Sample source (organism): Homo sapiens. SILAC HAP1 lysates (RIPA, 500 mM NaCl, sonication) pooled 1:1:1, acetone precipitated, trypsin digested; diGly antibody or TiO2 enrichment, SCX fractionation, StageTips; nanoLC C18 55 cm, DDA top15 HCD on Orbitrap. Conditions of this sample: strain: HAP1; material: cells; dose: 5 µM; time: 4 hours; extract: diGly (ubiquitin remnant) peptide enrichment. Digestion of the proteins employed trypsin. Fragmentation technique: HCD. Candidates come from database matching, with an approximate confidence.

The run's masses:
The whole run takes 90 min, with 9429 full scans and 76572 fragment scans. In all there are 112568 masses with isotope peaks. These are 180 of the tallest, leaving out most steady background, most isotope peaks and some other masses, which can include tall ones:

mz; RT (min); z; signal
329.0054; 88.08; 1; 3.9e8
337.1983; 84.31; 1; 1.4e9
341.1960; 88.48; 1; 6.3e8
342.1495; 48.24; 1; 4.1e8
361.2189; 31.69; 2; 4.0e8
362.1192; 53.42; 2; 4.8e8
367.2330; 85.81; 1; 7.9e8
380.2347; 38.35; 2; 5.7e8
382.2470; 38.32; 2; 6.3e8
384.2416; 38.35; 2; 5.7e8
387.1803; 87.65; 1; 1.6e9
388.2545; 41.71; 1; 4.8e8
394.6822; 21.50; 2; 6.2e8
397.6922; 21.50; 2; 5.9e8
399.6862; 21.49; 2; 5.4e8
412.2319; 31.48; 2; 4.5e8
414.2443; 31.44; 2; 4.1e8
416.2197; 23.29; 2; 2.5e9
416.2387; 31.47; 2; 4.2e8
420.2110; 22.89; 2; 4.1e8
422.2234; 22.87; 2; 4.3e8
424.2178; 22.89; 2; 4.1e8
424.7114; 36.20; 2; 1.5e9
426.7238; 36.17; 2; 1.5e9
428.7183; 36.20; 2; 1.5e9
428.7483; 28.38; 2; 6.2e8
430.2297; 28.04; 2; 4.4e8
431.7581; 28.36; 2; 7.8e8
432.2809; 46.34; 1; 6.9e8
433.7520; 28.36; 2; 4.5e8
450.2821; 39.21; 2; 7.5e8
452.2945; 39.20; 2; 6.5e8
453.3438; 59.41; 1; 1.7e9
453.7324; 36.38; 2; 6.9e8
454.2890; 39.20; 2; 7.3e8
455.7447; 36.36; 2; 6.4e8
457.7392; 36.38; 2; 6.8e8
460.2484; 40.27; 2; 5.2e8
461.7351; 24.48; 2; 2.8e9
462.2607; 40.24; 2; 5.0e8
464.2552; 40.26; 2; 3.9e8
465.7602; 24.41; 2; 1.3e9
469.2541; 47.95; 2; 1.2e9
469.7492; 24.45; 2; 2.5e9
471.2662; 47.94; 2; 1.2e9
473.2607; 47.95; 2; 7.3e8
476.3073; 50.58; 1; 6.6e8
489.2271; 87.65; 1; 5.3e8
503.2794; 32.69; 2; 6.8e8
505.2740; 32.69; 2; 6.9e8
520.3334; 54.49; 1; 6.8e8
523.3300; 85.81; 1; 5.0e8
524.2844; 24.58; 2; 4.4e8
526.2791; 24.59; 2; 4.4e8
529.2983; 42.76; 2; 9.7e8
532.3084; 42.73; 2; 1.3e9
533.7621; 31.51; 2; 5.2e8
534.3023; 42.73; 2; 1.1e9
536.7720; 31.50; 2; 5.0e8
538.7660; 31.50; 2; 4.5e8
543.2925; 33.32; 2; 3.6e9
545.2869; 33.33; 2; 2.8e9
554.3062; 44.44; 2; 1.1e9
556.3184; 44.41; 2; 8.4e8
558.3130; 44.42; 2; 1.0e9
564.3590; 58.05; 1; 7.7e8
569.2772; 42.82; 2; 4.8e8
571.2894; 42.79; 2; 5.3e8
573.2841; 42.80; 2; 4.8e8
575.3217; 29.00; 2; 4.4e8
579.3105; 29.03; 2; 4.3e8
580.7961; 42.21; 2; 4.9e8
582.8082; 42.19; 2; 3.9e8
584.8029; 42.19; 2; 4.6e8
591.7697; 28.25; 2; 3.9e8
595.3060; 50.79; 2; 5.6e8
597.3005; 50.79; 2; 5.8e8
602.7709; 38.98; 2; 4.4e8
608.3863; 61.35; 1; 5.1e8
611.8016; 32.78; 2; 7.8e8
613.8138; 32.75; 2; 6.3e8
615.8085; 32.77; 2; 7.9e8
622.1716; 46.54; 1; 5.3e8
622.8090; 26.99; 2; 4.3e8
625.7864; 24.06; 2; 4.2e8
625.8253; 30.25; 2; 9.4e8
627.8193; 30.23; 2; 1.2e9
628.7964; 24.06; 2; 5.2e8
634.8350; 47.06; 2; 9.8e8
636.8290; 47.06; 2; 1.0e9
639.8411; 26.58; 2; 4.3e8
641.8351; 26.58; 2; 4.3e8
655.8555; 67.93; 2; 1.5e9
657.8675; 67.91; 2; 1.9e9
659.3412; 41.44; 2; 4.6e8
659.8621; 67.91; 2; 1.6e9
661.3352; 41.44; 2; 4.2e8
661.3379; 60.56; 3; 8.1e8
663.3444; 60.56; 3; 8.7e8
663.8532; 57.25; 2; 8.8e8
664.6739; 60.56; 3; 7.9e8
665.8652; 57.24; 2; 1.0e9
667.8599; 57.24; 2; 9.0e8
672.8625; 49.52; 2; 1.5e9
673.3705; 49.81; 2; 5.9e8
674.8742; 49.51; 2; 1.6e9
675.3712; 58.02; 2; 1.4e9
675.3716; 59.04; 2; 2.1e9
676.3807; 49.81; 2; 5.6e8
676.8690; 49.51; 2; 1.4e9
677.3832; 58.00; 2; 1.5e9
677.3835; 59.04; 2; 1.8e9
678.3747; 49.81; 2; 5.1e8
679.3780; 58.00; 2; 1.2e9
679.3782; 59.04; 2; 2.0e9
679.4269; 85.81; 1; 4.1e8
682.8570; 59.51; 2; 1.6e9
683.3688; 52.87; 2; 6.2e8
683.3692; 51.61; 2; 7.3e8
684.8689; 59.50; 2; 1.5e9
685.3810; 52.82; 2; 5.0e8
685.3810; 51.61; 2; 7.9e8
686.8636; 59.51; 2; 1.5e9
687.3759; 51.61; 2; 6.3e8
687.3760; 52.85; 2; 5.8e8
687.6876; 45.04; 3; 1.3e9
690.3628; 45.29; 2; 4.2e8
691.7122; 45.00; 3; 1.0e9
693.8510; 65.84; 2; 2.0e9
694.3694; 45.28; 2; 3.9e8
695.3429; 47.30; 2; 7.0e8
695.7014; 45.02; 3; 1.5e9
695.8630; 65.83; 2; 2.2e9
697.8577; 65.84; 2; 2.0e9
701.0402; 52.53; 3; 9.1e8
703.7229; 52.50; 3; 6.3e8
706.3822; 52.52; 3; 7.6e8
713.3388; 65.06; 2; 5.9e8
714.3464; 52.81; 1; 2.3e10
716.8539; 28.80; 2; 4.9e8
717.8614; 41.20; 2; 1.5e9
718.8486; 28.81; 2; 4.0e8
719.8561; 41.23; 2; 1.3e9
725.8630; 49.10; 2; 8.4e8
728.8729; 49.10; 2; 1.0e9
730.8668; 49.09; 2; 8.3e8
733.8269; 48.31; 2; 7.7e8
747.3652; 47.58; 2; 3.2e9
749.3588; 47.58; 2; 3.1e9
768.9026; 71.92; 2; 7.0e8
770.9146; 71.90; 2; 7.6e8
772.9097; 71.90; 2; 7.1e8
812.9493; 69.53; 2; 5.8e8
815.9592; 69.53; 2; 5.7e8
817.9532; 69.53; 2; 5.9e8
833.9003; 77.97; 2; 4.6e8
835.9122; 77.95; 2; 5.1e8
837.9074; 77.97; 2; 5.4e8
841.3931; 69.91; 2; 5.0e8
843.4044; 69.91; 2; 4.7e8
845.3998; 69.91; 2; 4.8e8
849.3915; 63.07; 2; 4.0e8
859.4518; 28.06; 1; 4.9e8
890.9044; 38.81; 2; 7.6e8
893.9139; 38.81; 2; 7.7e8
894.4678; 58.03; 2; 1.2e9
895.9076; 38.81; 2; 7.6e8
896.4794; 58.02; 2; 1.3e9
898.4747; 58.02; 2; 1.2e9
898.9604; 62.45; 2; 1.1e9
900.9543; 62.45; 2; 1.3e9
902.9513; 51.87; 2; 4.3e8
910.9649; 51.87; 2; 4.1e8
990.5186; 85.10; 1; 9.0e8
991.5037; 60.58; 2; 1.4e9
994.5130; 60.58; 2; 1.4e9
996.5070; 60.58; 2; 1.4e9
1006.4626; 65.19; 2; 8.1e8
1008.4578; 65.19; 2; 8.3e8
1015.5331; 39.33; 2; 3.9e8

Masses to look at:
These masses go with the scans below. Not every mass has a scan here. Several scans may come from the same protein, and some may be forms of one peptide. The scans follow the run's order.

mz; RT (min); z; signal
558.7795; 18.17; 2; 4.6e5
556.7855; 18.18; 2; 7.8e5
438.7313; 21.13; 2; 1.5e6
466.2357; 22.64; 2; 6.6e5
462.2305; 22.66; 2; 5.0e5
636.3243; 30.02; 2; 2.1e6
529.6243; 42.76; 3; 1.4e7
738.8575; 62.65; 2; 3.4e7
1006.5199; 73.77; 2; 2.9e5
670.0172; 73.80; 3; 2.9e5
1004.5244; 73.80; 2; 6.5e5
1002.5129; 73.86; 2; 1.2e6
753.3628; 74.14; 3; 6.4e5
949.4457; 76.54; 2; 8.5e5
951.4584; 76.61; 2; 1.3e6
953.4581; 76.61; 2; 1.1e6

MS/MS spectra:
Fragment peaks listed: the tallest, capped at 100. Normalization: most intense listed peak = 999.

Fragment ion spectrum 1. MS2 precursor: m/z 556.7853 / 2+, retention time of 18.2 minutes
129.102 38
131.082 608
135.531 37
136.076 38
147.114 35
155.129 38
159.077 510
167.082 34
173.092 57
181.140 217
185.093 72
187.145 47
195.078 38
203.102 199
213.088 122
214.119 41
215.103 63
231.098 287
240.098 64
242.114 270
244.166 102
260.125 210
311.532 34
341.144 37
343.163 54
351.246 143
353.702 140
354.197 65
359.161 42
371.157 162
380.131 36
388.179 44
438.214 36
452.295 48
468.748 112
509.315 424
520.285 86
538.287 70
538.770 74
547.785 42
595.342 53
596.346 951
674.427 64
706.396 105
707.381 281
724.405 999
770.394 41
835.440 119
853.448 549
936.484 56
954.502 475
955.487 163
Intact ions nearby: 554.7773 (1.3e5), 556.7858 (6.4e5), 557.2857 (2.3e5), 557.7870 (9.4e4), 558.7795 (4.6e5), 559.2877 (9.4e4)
Matches:
* SATEQSGTGIR[+6.0201] - confident, 99%
Source protein: Apoptosis-inducing factor 1, mitochondrial (AIFM1, O95831)
Assignments: 131.082 -> a2 | 159.077 -> b2 | 173.092 -> internal AT | 181.140 -> y1 | 203.102 -> internal TE-CO | 213.088 -> internal TE-H2O | 231.098 -> internal TE | 242.114 -> b3-H2O | 260.125 -> b3 | 351.246 -> y3 | 353.702 -> y7-H2O^2+ | 354.197 -> y7-NH3^2+ | 371.157 -> b4-H2O | 452.295 -> y4 | 468.748 -> y9-H2O^2+ | 509.315 -> y5 | 547.785 -> prec-H2O^2+ | 596.346 -> y6 | 706.396 -> y7-H2O | 707.381 -> y7-NH3 | 724.405 -> y7 | 835.440 -> y8-H2O | 853.448 -> y8 | 936.484 -> y9-H2O | 954.502 -> y9

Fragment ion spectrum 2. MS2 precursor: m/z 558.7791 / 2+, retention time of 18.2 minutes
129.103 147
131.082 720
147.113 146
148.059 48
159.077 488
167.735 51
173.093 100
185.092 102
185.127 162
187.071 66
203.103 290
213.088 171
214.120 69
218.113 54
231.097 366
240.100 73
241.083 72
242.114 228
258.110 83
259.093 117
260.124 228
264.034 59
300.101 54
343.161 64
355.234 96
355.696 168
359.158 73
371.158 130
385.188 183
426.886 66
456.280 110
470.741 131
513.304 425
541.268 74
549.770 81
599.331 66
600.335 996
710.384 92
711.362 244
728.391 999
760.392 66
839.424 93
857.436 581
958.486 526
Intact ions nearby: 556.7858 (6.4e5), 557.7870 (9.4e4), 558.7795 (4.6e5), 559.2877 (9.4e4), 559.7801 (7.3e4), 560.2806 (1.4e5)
Relative to scan 1, this peptide measures about 3.99 Da heavier. Recurring here: scan 1's b2 and b3. Shifted by that mass: that scan's y1 to 185.127, y3 to 355.234, y4 to 456.280, y5 to 513.304, y6 to 600.335.
Matches:
* SATEQSGTGIR[+10.0083] - confident, 99%
Source protein: Apoptosis-inducing factor 1, mitochondrial (AIFM1, O95831)
Assignments: 131.082 -> a2 | 159.077 -> b2 | 173.093 -> internal AT | 185.127 -> y1 | 203.103 -> internal TE-CO | 213.088 -> internal TE-H2O | 231.097 -> internal TE | 240.100 -> internal EQ-H2O | 242.114 -> b3-H2O | 258.110 -> internal EQ | 260.124 -> b3 | 355.234 -> y3 | 355.696 -> y7-H2O^2+ | 359.158 -> internal TEQ | 371.158 -> b4-H2O | 456.280 -> y4 | 470.741 -> y9-H2O^2+ | 513.304 -> y5 | 549.770 -> prec-H2O^2+ | 600.335 -> y6 | 710.384 -> y7-H2O | 711.362 -> y7-NH3 | 728.391 -> y7 | 839.424 -> y8-H2O | 857.436 -> y8 | 958.486 -> y9

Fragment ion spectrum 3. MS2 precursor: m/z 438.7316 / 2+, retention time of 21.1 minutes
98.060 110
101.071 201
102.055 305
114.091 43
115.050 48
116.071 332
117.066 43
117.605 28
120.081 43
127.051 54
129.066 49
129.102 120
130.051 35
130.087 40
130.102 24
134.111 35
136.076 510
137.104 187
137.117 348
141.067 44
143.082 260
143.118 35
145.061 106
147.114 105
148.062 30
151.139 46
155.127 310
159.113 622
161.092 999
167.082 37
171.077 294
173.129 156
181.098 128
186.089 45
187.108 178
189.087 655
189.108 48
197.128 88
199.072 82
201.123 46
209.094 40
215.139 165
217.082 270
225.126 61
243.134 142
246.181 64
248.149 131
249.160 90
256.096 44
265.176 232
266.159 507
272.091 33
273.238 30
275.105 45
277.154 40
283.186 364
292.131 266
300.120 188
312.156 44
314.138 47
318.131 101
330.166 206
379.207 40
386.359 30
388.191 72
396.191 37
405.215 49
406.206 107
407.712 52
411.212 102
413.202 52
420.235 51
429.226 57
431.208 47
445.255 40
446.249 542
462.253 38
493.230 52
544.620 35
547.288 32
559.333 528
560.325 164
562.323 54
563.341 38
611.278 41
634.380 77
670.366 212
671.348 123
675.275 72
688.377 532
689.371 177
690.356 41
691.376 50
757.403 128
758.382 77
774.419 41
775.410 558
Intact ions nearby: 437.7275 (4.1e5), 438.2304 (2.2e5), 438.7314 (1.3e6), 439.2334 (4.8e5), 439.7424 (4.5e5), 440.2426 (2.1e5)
Matches:
* TSELYQK[+8.0142] - confident, 99%
Source protein: Putative phospholipase B-like 2 (PLBD2, Q8NHP8)
Assignments: 101.071 -> imm(Q) | 102.055 -> imm(E) | 136.076 -> imm(Y) | 137.117 -> y1-H2O | 155.127 -> y1 | 161.092 -> a2 | 171.077 -> b2-H2O | 189.087 -> b2 | 199.072 -> internal SE-H2O | 215.139 -> internal EL-CO | 217.082 -> internal SE | 225.126 -> internal EL-H2O | 243.134 -> internal EL | 249.160 -> internal LY-CO | 265.176 -> y2-H2O | 266.159 -> y2-NH3 | 277.154 -> internal LY | 283.186 -> y2 | 292.131 -> internal YQ | 300.120 -> b3-H2O | 312.156 -> internal SEL-H2O | 318.131 -> b3 | 330.166 -> internal SEL | 379.207 -> y6-H2O^2+ | 405.215 -> internal LYQ | 413.202 -> b4-H2O | 429.226 -> y3-NH3 | 446.249 -> y3 | 493.230 -> internal SELY | 559.333 -> y4 | 670.366 -> y5-H2O | 671.348 -> y5-NH3 | 688.377 -> y5 | 757.403 -> y6-H2O | 758.382 -> y6-NH3 | 775.410 -> y6

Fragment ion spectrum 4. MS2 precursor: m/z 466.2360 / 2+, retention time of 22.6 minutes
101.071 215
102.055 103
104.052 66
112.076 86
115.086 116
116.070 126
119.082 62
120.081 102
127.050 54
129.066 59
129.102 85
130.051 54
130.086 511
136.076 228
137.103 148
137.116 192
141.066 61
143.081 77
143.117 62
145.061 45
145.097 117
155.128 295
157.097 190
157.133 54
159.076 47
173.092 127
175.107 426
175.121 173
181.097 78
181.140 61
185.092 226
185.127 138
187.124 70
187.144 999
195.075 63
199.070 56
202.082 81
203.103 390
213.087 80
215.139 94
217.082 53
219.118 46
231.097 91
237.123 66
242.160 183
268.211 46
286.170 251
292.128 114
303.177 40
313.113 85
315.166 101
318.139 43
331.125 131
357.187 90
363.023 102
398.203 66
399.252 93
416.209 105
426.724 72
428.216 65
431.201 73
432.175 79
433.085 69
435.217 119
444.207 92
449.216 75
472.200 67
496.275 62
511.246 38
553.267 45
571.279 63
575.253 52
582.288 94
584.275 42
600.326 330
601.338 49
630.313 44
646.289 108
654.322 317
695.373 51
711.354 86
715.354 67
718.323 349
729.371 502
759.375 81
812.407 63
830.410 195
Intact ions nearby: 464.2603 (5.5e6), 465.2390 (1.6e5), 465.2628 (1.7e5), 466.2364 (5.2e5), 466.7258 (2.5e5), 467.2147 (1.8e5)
Matches:
* TTESNIMK[+8.0142] - confident, 99%
Source protein: E3 ubiquitin-protein ligase DZIP3 (DZIP3, Q86Y13)
Assignments: 102.055 -> imm(E) | 104.052 -> imm(M) | 137.116 -> y1-H2O | 155.128 -> y1 | 175.107 -> a2 | 185.092 -> b2-H2O | 203.103 -> b2 | 286.170 -> y2 | 313.113 -> internal ESN-H2O | 315.166 -> internal SNI | 331.125 -> internal ESN | 399.252 -> y3 | 432.175 -> internal TESN | 444.207 -> internal ESNI | 496.275 -> y4-NH3 | 600.326 -> y5 | 711.354 -> y6-H2O | 729.371 -> y6 | 812.407 -> y7-H2O | 830.410 -> y7

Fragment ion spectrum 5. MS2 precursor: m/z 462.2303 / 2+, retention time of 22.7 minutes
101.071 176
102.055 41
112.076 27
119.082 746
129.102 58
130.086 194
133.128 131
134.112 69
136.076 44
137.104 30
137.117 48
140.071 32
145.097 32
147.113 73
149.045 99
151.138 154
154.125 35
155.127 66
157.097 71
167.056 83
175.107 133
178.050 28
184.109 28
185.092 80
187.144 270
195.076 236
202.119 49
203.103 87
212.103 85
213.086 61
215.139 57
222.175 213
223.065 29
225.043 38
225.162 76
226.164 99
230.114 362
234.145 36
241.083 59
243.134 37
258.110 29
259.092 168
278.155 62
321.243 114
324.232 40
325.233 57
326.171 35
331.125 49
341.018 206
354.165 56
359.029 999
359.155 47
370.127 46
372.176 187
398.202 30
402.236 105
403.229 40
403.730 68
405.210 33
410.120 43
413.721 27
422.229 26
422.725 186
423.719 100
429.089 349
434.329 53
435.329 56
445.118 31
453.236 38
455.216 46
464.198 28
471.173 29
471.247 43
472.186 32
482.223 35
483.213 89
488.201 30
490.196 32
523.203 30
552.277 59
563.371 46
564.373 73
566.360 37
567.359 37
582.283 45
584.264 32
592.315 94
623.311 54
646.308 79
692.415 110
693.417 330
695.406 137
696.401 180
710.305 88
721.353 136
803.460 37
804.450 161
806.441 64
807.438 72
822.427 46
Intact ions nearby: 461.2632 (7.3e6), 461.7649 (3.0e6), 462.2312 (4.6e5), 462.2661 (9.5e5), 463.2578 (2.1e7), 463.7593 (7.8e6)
Against scan 4, the neutral mass is about 8.01 Da lighter. The peaks in common include that scan's b2. Shifted by that mass: that scan's y1 to 147.113, y2 to 278.155, y5 to 592.315, y6 to 721.353.
Matches:
* TTESNIMK - probable, 90%
Source protein: E3 ubiquitin-protein ligase DZIP3 (DZIP3, Q86Y13)
Assignments: 102.055 -> imm(E) | 129.102 -> y1-H2O | 130.086 -> y1-NH3 | 147.113 -> y1 | 175.107 -> a2 | 185.092 -> b2-H2O | 203.103 -> b2 | 278.155 -> y2 | 592.315 -> y5 | 646.308 -> b6 | 721.353 -> y6

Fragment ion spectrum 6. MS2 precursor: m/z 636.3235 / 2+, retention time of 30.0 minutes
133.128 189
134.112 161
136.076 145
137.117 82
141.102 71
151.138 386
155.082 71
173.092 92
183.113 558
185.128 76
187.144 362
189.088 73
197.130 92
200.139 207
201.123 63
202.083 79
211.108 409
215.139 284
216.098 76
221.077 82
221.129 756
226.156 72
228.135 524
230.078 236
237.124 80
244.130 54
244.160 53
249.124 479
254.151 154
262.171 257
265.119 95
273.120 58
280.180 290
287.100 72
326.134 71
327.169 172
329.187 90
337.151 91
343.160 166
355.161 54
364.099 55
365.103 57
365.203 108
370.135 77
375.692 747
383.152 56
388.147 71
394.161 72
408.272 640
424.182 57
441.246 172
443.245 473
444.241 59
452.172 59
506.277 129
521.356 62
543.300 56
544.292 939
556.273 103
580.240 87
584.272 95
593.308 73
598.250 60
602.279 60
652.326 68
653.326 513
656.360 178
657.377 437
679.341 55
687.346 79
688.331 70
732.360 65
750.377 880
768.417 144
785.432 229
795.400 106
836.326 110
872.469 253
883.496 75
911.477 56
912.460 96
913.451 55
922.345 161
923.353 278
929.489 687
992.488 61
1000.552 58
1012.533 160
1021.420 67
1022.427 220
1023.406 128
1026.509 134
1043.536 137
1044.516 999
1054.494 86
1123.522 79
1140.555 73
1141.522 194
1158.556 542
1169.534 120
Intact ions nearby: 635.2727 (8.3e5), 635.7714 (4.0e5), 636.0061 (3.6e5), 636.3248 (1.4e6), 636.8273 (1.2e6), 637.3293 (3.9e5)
Matches:
* LNDGSQITYEK[+4.0251] - confident, 99%
Source protein: Apoptosis-inducing factor 1, mitochondrial (AIFM1, O95831)
Assignments: 133.128 -> y1-H2O | 134.112 -> y1-NH3 | 136.076 -> imm(Y) | 151.138 -> y1 | 187.144 -> internal IT-CO | 197.130 -> internal IT-H2O | 200.139 -> a2 | 202.083 -> internal ND-CO | 211.108 -> b2-NH3 | 215.139 -> internal IT | 216.098 -> internal SQ | 228.135 -> b2 | 230.078 -> internal ND | 237.124 -> internal TY-CO | 262.171 -> y2-H2O | 265.119 -> internal TY | 273.120 -> internal GSQ | 280.180 -> y2 | 287.100 -> internal NDG | 326.134 -> b3-NH3 | 343.160 -> b3 | 388.147 -> internal DGSQ | 394.161 -> internal TYE | 443.245 -> y3 | 544.292 -> y4 | 598.250 -> b6-NH3 | 657.377 -> y5 | 785.432 -> y6 | 872.469 -> y7 | 911.477 -> y8-H2O | 912.460 -> y8-NH3 | 929.489 -> y8 | 1026.509 -> y9-H2O | 1044.516 -> y9 | 1140.555 -> y10-H2O | 1141.522 -> y10-NH3 | 1158.556 -> y10

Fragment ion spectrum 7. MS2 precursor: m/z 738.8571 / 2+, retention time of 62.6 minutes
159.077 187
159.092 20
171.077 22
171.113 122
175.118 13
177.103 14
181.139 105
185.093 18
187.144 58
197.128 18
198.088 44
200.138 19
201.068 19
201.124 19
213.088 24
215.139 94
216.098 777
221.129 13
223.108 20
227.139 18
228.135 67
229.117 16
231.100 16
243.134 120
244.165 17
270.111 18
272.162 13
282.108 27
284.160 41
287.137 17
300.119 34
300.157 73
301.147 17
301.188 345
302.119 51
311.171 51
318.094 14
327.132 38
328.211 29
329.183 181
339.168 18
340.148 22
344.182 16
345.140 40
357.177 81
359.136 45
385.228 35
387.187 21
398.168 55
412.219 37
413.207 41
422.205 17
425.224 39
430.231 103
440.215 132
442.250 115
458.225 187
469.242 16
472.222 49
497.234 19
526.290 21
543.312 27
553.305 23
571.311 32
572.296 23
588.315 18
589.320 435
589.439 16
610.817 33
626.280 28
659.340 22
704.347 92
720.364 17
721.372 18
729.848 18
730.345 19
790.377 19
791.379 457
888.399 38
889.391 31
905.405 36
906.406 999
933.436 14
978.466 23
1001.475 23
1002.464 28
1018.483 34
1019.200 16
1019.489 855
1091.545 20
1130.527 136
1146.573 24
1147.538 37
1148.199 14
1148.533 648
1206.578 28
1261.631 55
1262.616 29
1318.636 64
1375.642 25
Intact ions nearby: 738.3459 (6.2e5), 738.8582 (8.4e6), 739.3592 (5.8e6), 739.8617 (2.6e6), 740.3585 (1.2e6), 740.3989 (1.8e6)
Matches:
* TGGLEIDSDFGGFR[+6.0201] - confident, 99%
Source protein: Apoptosis-inducing factor 1, mitochondrial (AIFM1, O95831)
Assignments: 159.077 -> b2 | 171.113 -> internal GL | 181.139 -> y1 | 198.088 -> b3-H2O | 201.124 -> internal ID-CO | 215.139 -> internal LE-CO | 216.098 -> b3 | 228.135 -> internal GGL | 229.117 -> internal ID | 243.134 -> internal LE | 300.157 -> internal GLE | 301.188 -> a4 | 311.171 -> b4-H2O | 318.094 -> internal DSD | 328.211 -> y2 | 329.183 -> b4 | 357.177 -> internal GGLE | 385.228 -> y3 | 387.187 -> y7-H2O^2+ | 425.224 -> y4-NH3 | 430.231 -> a5 | 440.215 -> b5-H2O | 442.250 -> y4 | 458.225 -> b5 | 543.312 -> a6 | 553.305 -> b6-H2O | 571.311 -> b6 | 572.296 -> y5-NH3 | 589.320 -> y5 | 704.347 -> y6 | 729.848 -> prec-H2O^2+ | 730.345 -> prec-NH3^2+ | 791.379 -> y7 | 888.399 -> b9 | 906.406 -> y8 | 1001.475 -> y9-H2O | 1002.464 -> y9-NH3 | 1019.489 -> y9 | 1130.527 -> y10-H2O | 1148.533 -> y10 | 1318.636 -> y12

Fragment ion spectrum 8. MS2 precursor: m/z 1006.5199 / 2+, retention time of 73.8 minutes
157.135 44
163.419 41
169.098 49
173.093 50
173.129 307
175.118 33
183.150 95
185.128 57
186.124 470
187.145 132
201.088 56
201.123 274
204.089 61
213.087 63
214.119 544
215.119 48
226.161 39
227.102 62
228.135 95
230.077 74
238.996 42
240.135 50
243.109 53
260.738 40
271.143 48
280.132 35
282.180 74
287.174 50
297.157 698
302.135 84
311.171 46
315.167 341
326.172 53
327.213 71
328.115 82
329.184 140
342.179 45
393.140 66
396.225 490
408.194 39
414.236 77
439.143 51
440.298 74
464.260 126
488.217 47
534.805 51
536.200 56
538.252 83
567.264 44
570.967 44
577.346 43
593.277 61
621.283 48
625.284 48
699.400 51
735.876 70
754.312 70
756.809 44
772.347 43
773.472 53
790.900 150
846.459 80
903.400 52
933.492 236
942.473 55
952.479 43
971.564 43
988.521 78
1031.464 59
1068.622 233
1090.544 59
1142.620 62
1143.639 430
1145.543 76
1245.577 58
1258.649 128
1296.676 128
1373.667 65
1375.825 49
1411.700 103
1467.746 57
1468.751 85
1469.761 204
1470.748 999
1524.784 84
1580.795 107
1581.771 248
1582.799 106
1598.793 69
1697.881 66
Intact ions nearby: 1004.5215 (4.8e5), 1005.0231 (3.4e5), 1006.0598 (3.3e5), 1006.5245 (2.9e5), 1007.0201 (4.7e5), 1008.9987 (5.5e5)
Matches:
* NVTVQPDDPISFMQLTAK[+8.0142] - confident, 99%
Source protein: Coatomer subunit beta (COPB1, P53618)
Assignments: 173.093 -> internal TA | 173.129 -> internal VT-CO | 186.124 -> a2 | 201.123 -> internal VT | 213.087 -> internal PD | 214.119 -> b2 | 226.161 -> y2 | 228.135 -> internal VQ | 287.174 -> a3 | 297.157 -> b3-H2O | 311.171 -> internal TVQ-H2O | 315.167 -> b3 | 326.172 -> internal DPI | 327.213 -> y3 | 328.115 -> internal PDD | 329.184 -> internal TVQ | 396.225 -> b4-H2O | 414.236 -> b4 | 440.298 -> y4 | 538.252 -> internal PDDPI | 625.284 -> internal PDDPIS | 699.400 -> y6 | 735.876 -> y13^2+ | 790.900 -> y14-H2O^2+ | 846.459 -> y7 | 933.492 -> y8 | 1143.639 -> y10 | 1258.649 -> y11 | 1373.667 -> y12 | 1470.748 -> y13 | 1580.795 -> y14-H2O | 1581.771 -> y14-NH3 | 1598.793 -> y14 | 1697.881 -> y15

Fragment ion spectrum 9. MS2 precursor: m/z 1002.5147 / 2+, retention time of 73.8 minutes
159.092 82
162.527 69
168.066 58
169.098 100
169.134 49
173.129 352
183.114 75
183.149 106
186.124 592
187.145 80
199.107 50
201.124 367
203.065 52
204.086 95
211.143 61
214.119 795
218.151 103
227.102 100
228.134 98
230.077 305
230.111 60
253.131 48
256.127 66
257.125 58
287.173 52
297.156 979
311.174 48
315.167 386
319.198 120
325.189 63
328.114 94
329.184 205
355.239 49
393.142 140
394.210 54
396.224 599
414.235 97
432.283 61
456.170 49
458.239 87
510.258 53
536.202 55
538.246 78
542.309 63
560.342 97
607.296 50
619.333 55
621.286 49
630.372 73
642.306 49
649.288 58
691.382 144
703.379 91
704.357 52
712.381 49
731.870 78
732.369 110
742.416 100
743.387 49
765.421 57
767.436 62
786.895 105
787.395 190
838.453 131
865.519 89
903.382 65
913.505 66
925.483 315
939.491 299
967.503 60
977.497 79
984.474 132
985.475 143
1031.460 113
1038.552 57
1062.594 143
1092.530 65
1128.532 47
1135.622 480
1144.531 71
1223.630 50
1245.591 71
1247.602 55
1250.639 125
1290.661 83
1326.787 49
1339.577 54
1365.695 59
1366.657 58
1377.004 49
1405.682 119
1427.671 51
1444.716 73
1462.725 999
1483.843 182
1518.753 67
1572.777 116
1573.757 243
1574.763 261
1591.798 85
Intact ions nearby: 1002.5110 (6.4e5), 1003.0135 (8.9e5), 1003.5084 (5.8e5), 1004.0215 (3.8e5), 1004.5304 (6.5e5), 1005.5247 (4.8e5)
Against scan 8, this peptide measures about 8.01 Da lighter. The peaks in common include scan 8's b2, b3 and b4. Shifted by that mass: that scan's y2 to 218.151, y3 to 319.198, y4 to 432.283, y6 to 691.382, y7 to 838.453.
Matches:
* NVTVQPDDPISFMQLTAK - confident, 99%
Source protein: Coatomer subunit beta (COPB1, P53618)
Assignments: 183.149 -> internal PI-CO | 186.124 -> a2 | 201.124 -> y2-NH3 | 211.143 -> internal PI | 214.119 -> b2 | 218.151 -> y2 | 228.134 -> internal VQ | 287.173 -> a3 | 297.156 -> b3-H2O | 311.174 -> internal TVQ-H2O | 315.167 -> b3 | 319.198 -> y3 | 325.189 -> internal VQP | 328.114 -> internal PDD | 329.184 -> internal TVQ | 396.224 -> b4-H2O | 414.235 -> b4 | 432.283 -> y4 | 560.342 -> y5 | 691.382 -> y6 | 731.870 -> y13^2+ | 732.369 -> y13^2+ isotope | 786.895 -> y14-H2O^2+ | 787.395 -> y14-H2O^2+ isotope | 838.453 -> y7 | 925.483 -> y8 | 1135.622 -> y10 | 1250.639 -> y11 | 1444.716 -> y13-H2O | 1462.725 -> y13 | 1572.777 -> y14-H2O | 1573.757 -> y14-NH3 | 1574.763 -> y14-NH3 isotope

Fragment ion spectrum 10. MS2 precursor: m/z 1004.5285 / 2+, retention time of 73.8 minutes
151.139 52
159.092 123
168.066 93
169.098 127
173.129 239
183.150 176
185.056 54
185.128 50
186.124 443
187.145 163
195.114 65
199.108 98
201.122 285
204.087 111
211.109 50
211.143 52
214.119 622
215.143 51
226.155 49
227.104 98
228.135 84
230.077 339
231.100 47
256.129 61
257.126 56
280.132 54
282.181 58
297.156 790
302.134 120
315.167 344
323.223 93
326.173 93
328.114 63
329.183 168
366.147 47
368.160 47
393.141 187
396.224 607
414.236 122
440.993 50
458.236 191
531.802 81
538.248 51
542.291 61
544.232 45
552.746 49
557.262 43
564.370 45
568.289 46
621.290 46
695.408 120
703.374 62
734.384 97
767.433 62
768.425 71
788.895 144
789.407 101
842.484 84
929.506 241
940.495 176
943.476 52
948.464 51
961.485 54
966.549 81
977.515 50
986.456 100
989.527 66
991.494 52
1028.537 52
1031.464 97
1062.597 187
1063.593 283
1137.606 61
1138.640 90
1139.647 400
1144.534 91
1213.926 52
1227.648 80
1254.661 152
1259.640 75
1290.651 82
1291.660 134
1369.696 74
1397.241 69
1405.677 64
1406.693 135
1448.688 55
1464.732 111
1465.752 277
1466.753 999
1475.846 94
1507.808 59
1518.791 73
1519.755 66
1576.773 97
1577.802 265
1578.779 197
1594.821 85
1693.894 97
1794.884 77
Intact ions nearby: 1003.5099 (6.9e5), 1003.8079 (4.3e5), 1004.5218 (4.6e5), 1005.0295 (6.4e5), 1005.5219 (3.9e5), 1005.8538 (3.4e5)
Relative to scan 9, this peptide measures about 4.03 Da heavier. The peaks in common include scan 9's b2, b3 and b4. Shifted by that mass: scan 9's y3 to 323.223, y5 to 564.370, y6 to 695.408, y7 to 842.484, y8 to 929.506.
Matches:
* NVTVQPDDPISFMQLTAK[+4.0251] - confident, 99%
Source protein: Coatomer subunit beta (COPB1, P53618)
Assignments: 151.139 -> y1 | 173.129 -> internal VT-CO | 183.150 -> internal PI-CO | 186.124 -> a2 | 201.122 -> internal VT | 211.143 -> internal PI | 214.119 -> b2 | 228.135 -> internal VQ | 297.156 -> b3-H2O | 315.167 -> b3 | 323.223 -> y3 | 326.173 -> internal DPI | 328.114 -> internal PDD | 329.183 -> internal TVQ | 366.147 -> internal SFM | 396.224 -> b4-H2O | 414.236 -> b4 | 538.248 -> internal PDDPI | 542.291 -> b5 | 564.370 -> y5 | 695.408 -> y6 | 788.895 -> y14-H2O^2+ | 789.407 -> y14-NH3^2+ | 842.484 -> y7 | 929.506 -> y8 | 1139.647 -> y10 | 1254.661 -> y11 | 1369.696 -> y12 | 1466.753 -> y13 | 1576.773 -> y14-H2O | 1577.802 -> y14-NH3 | 1594.821 -> y14 | 1693.894 -> y15

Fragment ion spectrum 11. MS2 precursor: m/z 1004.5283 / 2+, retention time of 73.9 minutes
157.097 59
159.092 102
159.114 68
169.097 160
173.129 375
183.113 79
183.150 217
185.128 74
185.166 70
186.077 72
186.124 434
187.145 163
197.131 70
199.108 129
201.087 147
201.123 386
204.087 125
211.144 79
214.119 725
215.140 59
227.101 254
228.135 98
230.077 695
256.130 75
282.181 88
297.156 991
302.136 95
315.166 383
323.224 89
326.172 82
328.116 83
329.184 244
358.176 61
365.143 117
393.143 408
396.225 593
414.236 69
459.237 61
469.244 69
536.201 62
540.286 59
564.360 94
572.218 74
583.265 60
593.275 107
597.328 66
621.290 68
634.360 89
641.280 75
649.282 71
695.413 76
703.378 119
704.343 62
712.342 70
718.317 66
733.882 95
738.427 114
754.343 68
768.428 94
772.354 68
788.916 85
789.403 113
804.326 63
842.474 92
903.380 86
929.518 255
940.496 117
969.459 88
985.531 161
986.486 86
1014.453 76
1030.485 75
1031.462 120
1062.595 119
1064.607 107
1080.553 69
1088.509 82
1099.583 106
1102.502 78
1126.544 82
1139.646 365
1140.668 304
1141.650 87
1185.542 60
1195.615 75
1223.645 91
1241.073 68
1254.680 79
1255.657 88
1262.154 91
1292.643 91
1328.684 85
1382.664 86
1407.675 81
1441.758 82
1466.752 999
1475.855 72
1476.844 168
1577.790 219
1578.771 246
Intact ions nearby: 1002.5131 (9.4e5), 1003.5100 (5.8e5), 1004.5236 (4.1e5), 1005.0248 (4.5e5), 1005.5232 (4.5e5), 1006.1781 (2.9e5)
Same precursor as scan 10 and at about the same time. The peaks in common include scan 10's y3, y5, y6, y7, y8, y10, y11 and y13.
Matches:
* NVTVQPDDPISFMQLTAK[+4.0251] - confident, 99%
Source protein: Coatomer subunit beta (COPB1, P53618)
Assignments: 186.124 -> a2 | 214.119 -> b2 | 297.156 -> b3-H2O | 315.166 -> b3 | 323.224 -> y3 | 326.172 -> internal DPI | 328.116 -> internal PDD | 329.184 -> internal TVQ | 396.225 -> b4-H2O | 414.236 -> b4 | 564.360 -> y5 | 695.413 -> y6 | 704.343 -> internal PISFMQ | 733.882 -> y13^2+ | 788.916 -> y14-H2O^2+ | 789.403 -> y14-NH3^2+ | 842.474 -> y7 | 929.518 -> y8 | 1139.646 -> y10 | 1254.680 -> y11 | 1466.752 -> y13 | 1577.790 -> y14-NH3

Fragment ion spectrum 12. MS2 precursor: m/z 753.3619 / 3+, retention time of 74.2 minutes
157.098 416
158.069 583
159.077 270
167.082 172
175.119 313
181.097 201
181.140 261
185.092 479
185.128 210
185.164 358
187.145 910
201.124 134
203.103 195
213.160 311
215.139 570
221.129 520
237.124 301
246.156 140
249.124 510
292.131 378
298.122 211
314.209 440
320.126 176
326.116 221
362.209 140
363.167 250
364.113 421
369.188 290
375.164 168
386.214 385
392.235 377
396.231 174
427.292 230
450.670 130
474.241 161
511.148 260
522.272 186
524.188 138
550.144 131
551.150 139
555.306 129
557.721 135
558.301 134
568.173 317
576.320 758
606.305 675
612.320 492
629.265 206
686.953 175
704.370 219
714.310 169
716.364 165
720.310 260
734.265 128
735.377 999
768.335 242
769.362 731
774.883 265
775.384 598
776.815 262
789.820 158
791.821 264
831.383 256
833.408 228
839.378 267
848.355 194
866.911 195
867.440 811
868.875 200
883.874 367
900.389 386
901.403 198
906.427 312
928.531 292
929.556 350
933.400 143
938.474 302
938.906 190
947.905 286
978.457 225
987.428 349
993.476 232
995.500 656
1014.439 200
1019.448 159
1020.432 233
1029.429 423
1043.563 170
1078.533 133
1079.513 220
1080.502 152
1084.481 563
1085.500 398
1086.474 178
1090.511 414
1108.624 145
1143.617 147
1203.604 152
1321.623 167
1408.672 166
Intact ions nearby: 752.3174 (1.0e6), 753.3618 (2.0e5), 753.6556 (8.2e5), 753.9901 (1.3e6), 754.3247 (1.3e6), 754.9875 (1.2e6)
Matches:
* DAYGK[+114.0429]SLSELTFDEIVC[+125.0477]K picked at isotope +1 - likely, 75%
* other - unlikely, 25%
Source protein: E3 ubiquitin-protein ligase DZIP3 (DZIP3, Q86Y13), if the peptide is right
Assignments: 159.077 -> a2 | 375.164 -> y2 | 474.241 -> y3 | 716.364 -> y5 | 831.383 -> y6 | 978.457 -> y7 | 1079.513 -> y8 | 1321.623 -> y10 | 1408.672 -> y11

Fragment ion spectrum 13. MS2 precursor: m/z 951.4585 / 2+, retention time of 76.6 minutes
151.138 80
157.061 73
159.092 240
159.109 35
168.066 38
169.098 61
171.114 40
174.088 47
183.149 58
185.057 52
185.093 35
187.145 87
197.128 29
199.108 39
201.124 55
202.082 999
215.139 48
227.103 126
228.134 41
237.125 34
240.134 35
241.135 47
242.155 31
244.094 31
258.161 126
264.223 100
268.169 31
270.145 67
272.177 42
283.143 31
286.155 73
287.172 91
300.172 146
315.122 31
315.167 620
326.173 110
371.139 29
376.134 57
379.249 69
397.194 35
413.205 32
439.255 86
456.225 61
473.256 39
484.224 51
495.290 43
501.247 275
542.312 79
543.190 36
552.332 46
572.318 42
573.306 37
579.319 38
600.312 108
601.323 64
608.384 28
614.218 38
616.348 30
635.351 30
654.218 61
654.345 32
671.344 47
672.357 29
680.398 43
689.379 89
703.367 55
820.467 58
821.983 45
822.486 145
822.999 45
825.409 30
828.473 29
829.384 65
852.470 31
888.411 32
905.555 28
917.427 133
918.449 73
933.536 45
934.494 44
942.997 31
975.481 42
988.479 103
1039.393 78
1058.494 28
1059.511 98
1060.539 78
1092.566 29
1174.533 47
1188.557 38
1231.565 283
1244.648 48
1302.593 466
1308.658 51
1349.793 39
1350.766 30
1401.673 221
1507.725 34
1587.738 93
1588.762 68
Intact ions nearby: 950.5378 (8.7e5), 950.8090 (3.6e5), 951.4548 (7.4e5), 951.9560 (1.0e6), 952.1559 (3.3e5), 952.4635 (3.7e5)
Matches:
* SNIWVAGDAAC[+125.0477]FYDIK[+4.0251] - probable, 90%
Source protein: Apoptosis-inducing factor 1, mitochondrial (AIFM1, O95831)
Assignments: 151.138 -> y1 | 159.092 -> imm(W) | 171.114 -> internal VA | 174.088 -> a2 | 185.057 -> b2-NH3 | 202.082 -> b2 | 228.134 -> internal NI | 244.094 -> internal AGD | 258.161 -> internal WV-CO | 264.223 -> y2 | 272.177 -> internal IW-CO | 286.155 -> internal WV | 287.172 -> a3 | 300.172 -> internal IW | 315.167 -> b3 | 371.139 -> internal AAC[+125.0477] | 376.134 -> internal C[+125.0477]F | 379.249 -> y3 | 484.224 -> b4-NH3 | 501.247 -> b4 | 542.312 -> y4 | 572.318 -> a5 | 600.312 -> b5 | 654.218 -> internal C[+125.0477]FYD | 671.344 -> b6 | 672.357 -> y5-NH3 | 689.379 -> y5 | 917.427 -> y6 | 988.479 -> y7 | 1059.511 -> y8 | 1174.533 -> y9 | 1231.565 -> y10 | 1302.593 -> y11 | 1401.673 -> y12 | 1587.738 -> y13

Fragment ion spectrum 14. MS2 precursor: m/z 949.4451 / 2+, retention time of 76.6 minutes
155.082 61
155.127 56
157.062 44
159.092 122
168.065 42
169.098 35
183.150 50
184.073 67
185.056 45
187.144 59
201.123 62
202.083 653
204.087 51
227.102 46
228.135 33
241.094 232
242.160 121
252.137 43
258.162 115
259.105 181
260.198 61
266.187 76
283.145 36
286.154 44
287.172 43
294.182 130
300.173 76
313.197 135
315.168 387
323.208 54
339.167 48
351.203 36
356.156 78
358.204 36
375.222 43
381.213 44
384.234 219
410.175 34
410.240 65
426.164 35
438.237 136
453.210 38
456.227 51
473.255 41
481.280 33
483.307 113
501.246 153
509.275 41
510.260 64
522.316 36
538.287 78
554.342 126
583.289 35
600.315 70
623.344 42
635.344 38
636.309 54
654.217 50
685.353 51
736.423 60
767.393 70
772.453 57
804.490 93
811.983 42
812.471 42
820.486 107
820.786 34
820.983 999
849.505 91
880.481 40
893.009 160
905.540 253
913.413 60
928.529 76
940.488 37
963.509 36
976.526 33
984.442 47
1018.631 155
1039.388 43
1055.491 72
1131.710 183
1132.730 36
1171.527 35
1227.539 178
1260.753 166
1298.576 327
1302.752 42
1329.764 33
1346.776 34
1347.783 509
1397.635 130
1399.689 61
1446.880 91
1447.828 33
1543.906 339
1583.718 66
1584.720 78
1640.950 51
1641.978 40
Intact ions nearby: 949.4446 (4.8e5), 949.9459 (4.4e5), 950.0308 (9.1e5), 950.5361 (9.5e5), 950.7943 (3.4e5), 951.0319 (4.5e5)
Relative to scan 13, the neutral mass is about 4.03 Da lighter. Shared peaks include scan 13's b2, b3, b4 and b5. Moved by the same mass: scan 13's y2 to 260.198, y3 to 375.222, y4 to 538.287, y5 to 685.353, y6 to 913.413.
Matches:
* SNIWVAGDAAC[+125.0477]FYDIK - probable, 90%
Source protein: Apoptosis-inducing factor 1, mitochondrial (AIFM1, O95831)
Assignments: 159.092 -> imm(W) | 184.073 -> b2-H2O | 185.056 -> b2-NH3 | 202.083 -> b2 | 228.135 -> internal VAG | 260.198 -> y2 | 287.172 -> a3 | 315.168 -> b3 | 375.222 -> y3 | 426.164 -> internal FYD | 473.255 -> a4 | 501.246 -> b4 | 538.287 -> y4 | 583.289 -> b5-NH3 | 600.315 -> b5 | 685.353 -> y5 | 913.413 -> y6 | 984.442 -> y7 | 1055.491 -> y8 | 1227.539 -> y10 | 1298.576 -> y11 | 1397.635 -> y12 | 1583.718 -> y13 | 1584.720 -> y13 isotope

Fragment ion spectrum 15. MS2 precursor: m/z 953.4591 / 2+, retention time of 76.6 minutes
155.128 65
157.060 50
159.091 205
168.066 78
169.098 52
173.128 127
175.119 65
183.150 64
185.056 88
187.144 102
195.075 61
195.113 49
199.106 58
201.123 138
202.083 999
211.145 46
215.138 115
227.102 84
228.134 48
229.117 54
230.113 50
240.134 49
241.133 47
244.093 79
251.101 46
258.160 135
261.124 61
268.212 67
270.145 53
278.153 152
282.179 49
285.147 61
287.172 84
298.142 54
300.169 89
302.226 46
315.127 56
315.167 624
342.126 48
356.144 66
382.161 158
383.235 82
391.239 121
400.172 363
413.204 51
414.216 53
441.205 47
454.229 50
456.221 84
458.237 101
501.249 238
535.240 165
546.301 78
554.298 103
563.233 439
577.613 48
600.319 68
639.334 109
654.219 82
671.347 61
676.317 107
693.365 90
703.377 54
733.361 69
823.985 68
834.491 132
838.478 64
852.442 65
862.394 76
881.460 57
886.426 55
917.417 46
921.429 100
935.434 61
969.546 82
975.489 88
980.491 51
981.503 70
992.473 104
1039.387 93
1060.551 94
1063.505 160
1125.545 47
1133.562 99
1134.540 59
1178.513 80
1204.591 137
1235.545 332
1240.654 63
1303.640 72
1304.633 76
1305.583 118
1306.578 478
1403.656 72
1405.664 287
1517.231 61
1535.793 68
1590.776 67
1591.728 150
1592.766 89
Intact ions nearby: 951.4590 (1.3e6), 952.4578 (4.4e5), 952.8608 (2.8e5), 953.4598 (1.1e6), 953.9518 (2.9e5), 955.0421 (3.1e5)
Relative to scan 14, this peptide measures about 8.03 Da heavier. Recurring here: that scan's b2, b3, b4 and b5. Shifted by that mass: scan 14's y4 to 546.301, y5 to 693.365, y6 to 921.429, y7 to 992.473, y8 to 1063.505.
Matches:
* SNIWVAGDAAC[+125.0477]FYDIK[+8.0142] - probable, 90%
Source protein: Apoptosis-inducing factor 1, mitochondrial (AIFM1, O95831)
Assignments: 155.128 -> y1 | 159.091 -> imm(W) | 185.056 -> b2-NH3 | 201.123 -> internal DI-CO | 202.083 -> b2 | 228.134 -> internal NI | 229.117 -> internal DI | 244.093 -> internal AGD | 268.212 -> y2 | 287.172 -> a3 | 298.142 -> b3-NH3 | 300.169 -> internal IW | 315.167 -> b3 | 383.235 -> y3 | 414.216 -> internal NIW | 501.249 -> b4 | 546.301 -> y4 | 600.319 -> b5 | 654.219 -> internal C[+125.0477]FYD | 671.347 -> b6 | 693.365 -> y5 | 921.429 -> y6 | 992.473 -> y7 | 1063.505 -> y8 | 1178.513 -> y9 | 1235.545 -> y10 | 1306.578 -> y11 | 1405.664 -> y12 | 1591.728 -> y13

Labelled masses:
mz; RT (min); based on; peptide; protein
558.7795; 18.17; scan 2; SATEQSGTGIR[+10.0083]; AIFM1
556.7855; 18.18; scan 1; SATEQSGTGIR[+6.0201]; AIFM1
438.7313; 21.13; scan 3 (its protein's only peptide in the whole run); TSELYQK[+8.0142]; PLBD2 (rests on one peptide)
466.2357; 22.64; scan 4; TTESNIMK[+8.0142]; DZIP3
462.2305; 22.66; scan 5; TTESNIMK; DZIP3
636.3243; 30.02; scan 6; LNDGSQITYEK[+4.0251]; AIFM1
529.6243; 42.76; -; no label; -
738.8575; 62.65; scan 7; TGGLEIDSDFGGFR[+6.0201]; AIFM1
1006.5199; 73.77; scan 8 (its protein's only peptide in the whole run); NVTVQPDDPISFMQLTAK[+8.0142]; COPB1 (rests on one peptide)
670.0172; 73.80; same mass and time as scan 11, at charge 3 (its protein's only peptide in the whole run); NVTVQPDDPISFMQLTAK[+4.0251]; COPB1 (rests on one peptide)
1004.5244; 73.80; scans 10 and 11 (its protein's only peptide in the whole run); NVTVQPDDPISFMQLTAK[+4.0251]; COPB1 (rests on one peptide)
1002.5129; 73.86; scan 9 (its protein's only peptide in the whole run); NVTVQPDDPISFMQLTAK; COPB1 (rests on one peptide)
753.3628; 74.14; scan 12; DAYGK[+114.0429]SLSELTFDEIVC[+125.0477]K picked at isotope +1 (uncertain); DZIP3, if the peptide is right
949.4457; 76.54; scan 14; SNIWVAGDAAC[+125.0477]FYDIK; AIFM1
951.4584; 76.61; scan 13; SNIWVAGDAAC[+125.0477]FYDIK[+4.0251]; AIFM1
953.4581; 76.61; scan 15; SNIWVAGDAAC[+125.0477]FYDIK[+8.0142]; AIFM1

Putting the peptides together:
- Scans 1, 2, 6, 7, 13, 14 and 15: 4 peptides of Apoptosis-inducing factor 1, mitochondrial (AIFM1, O95831). These scans cover residues 245-255, 409-422, 431-446 and 519-529 of its 613 residues.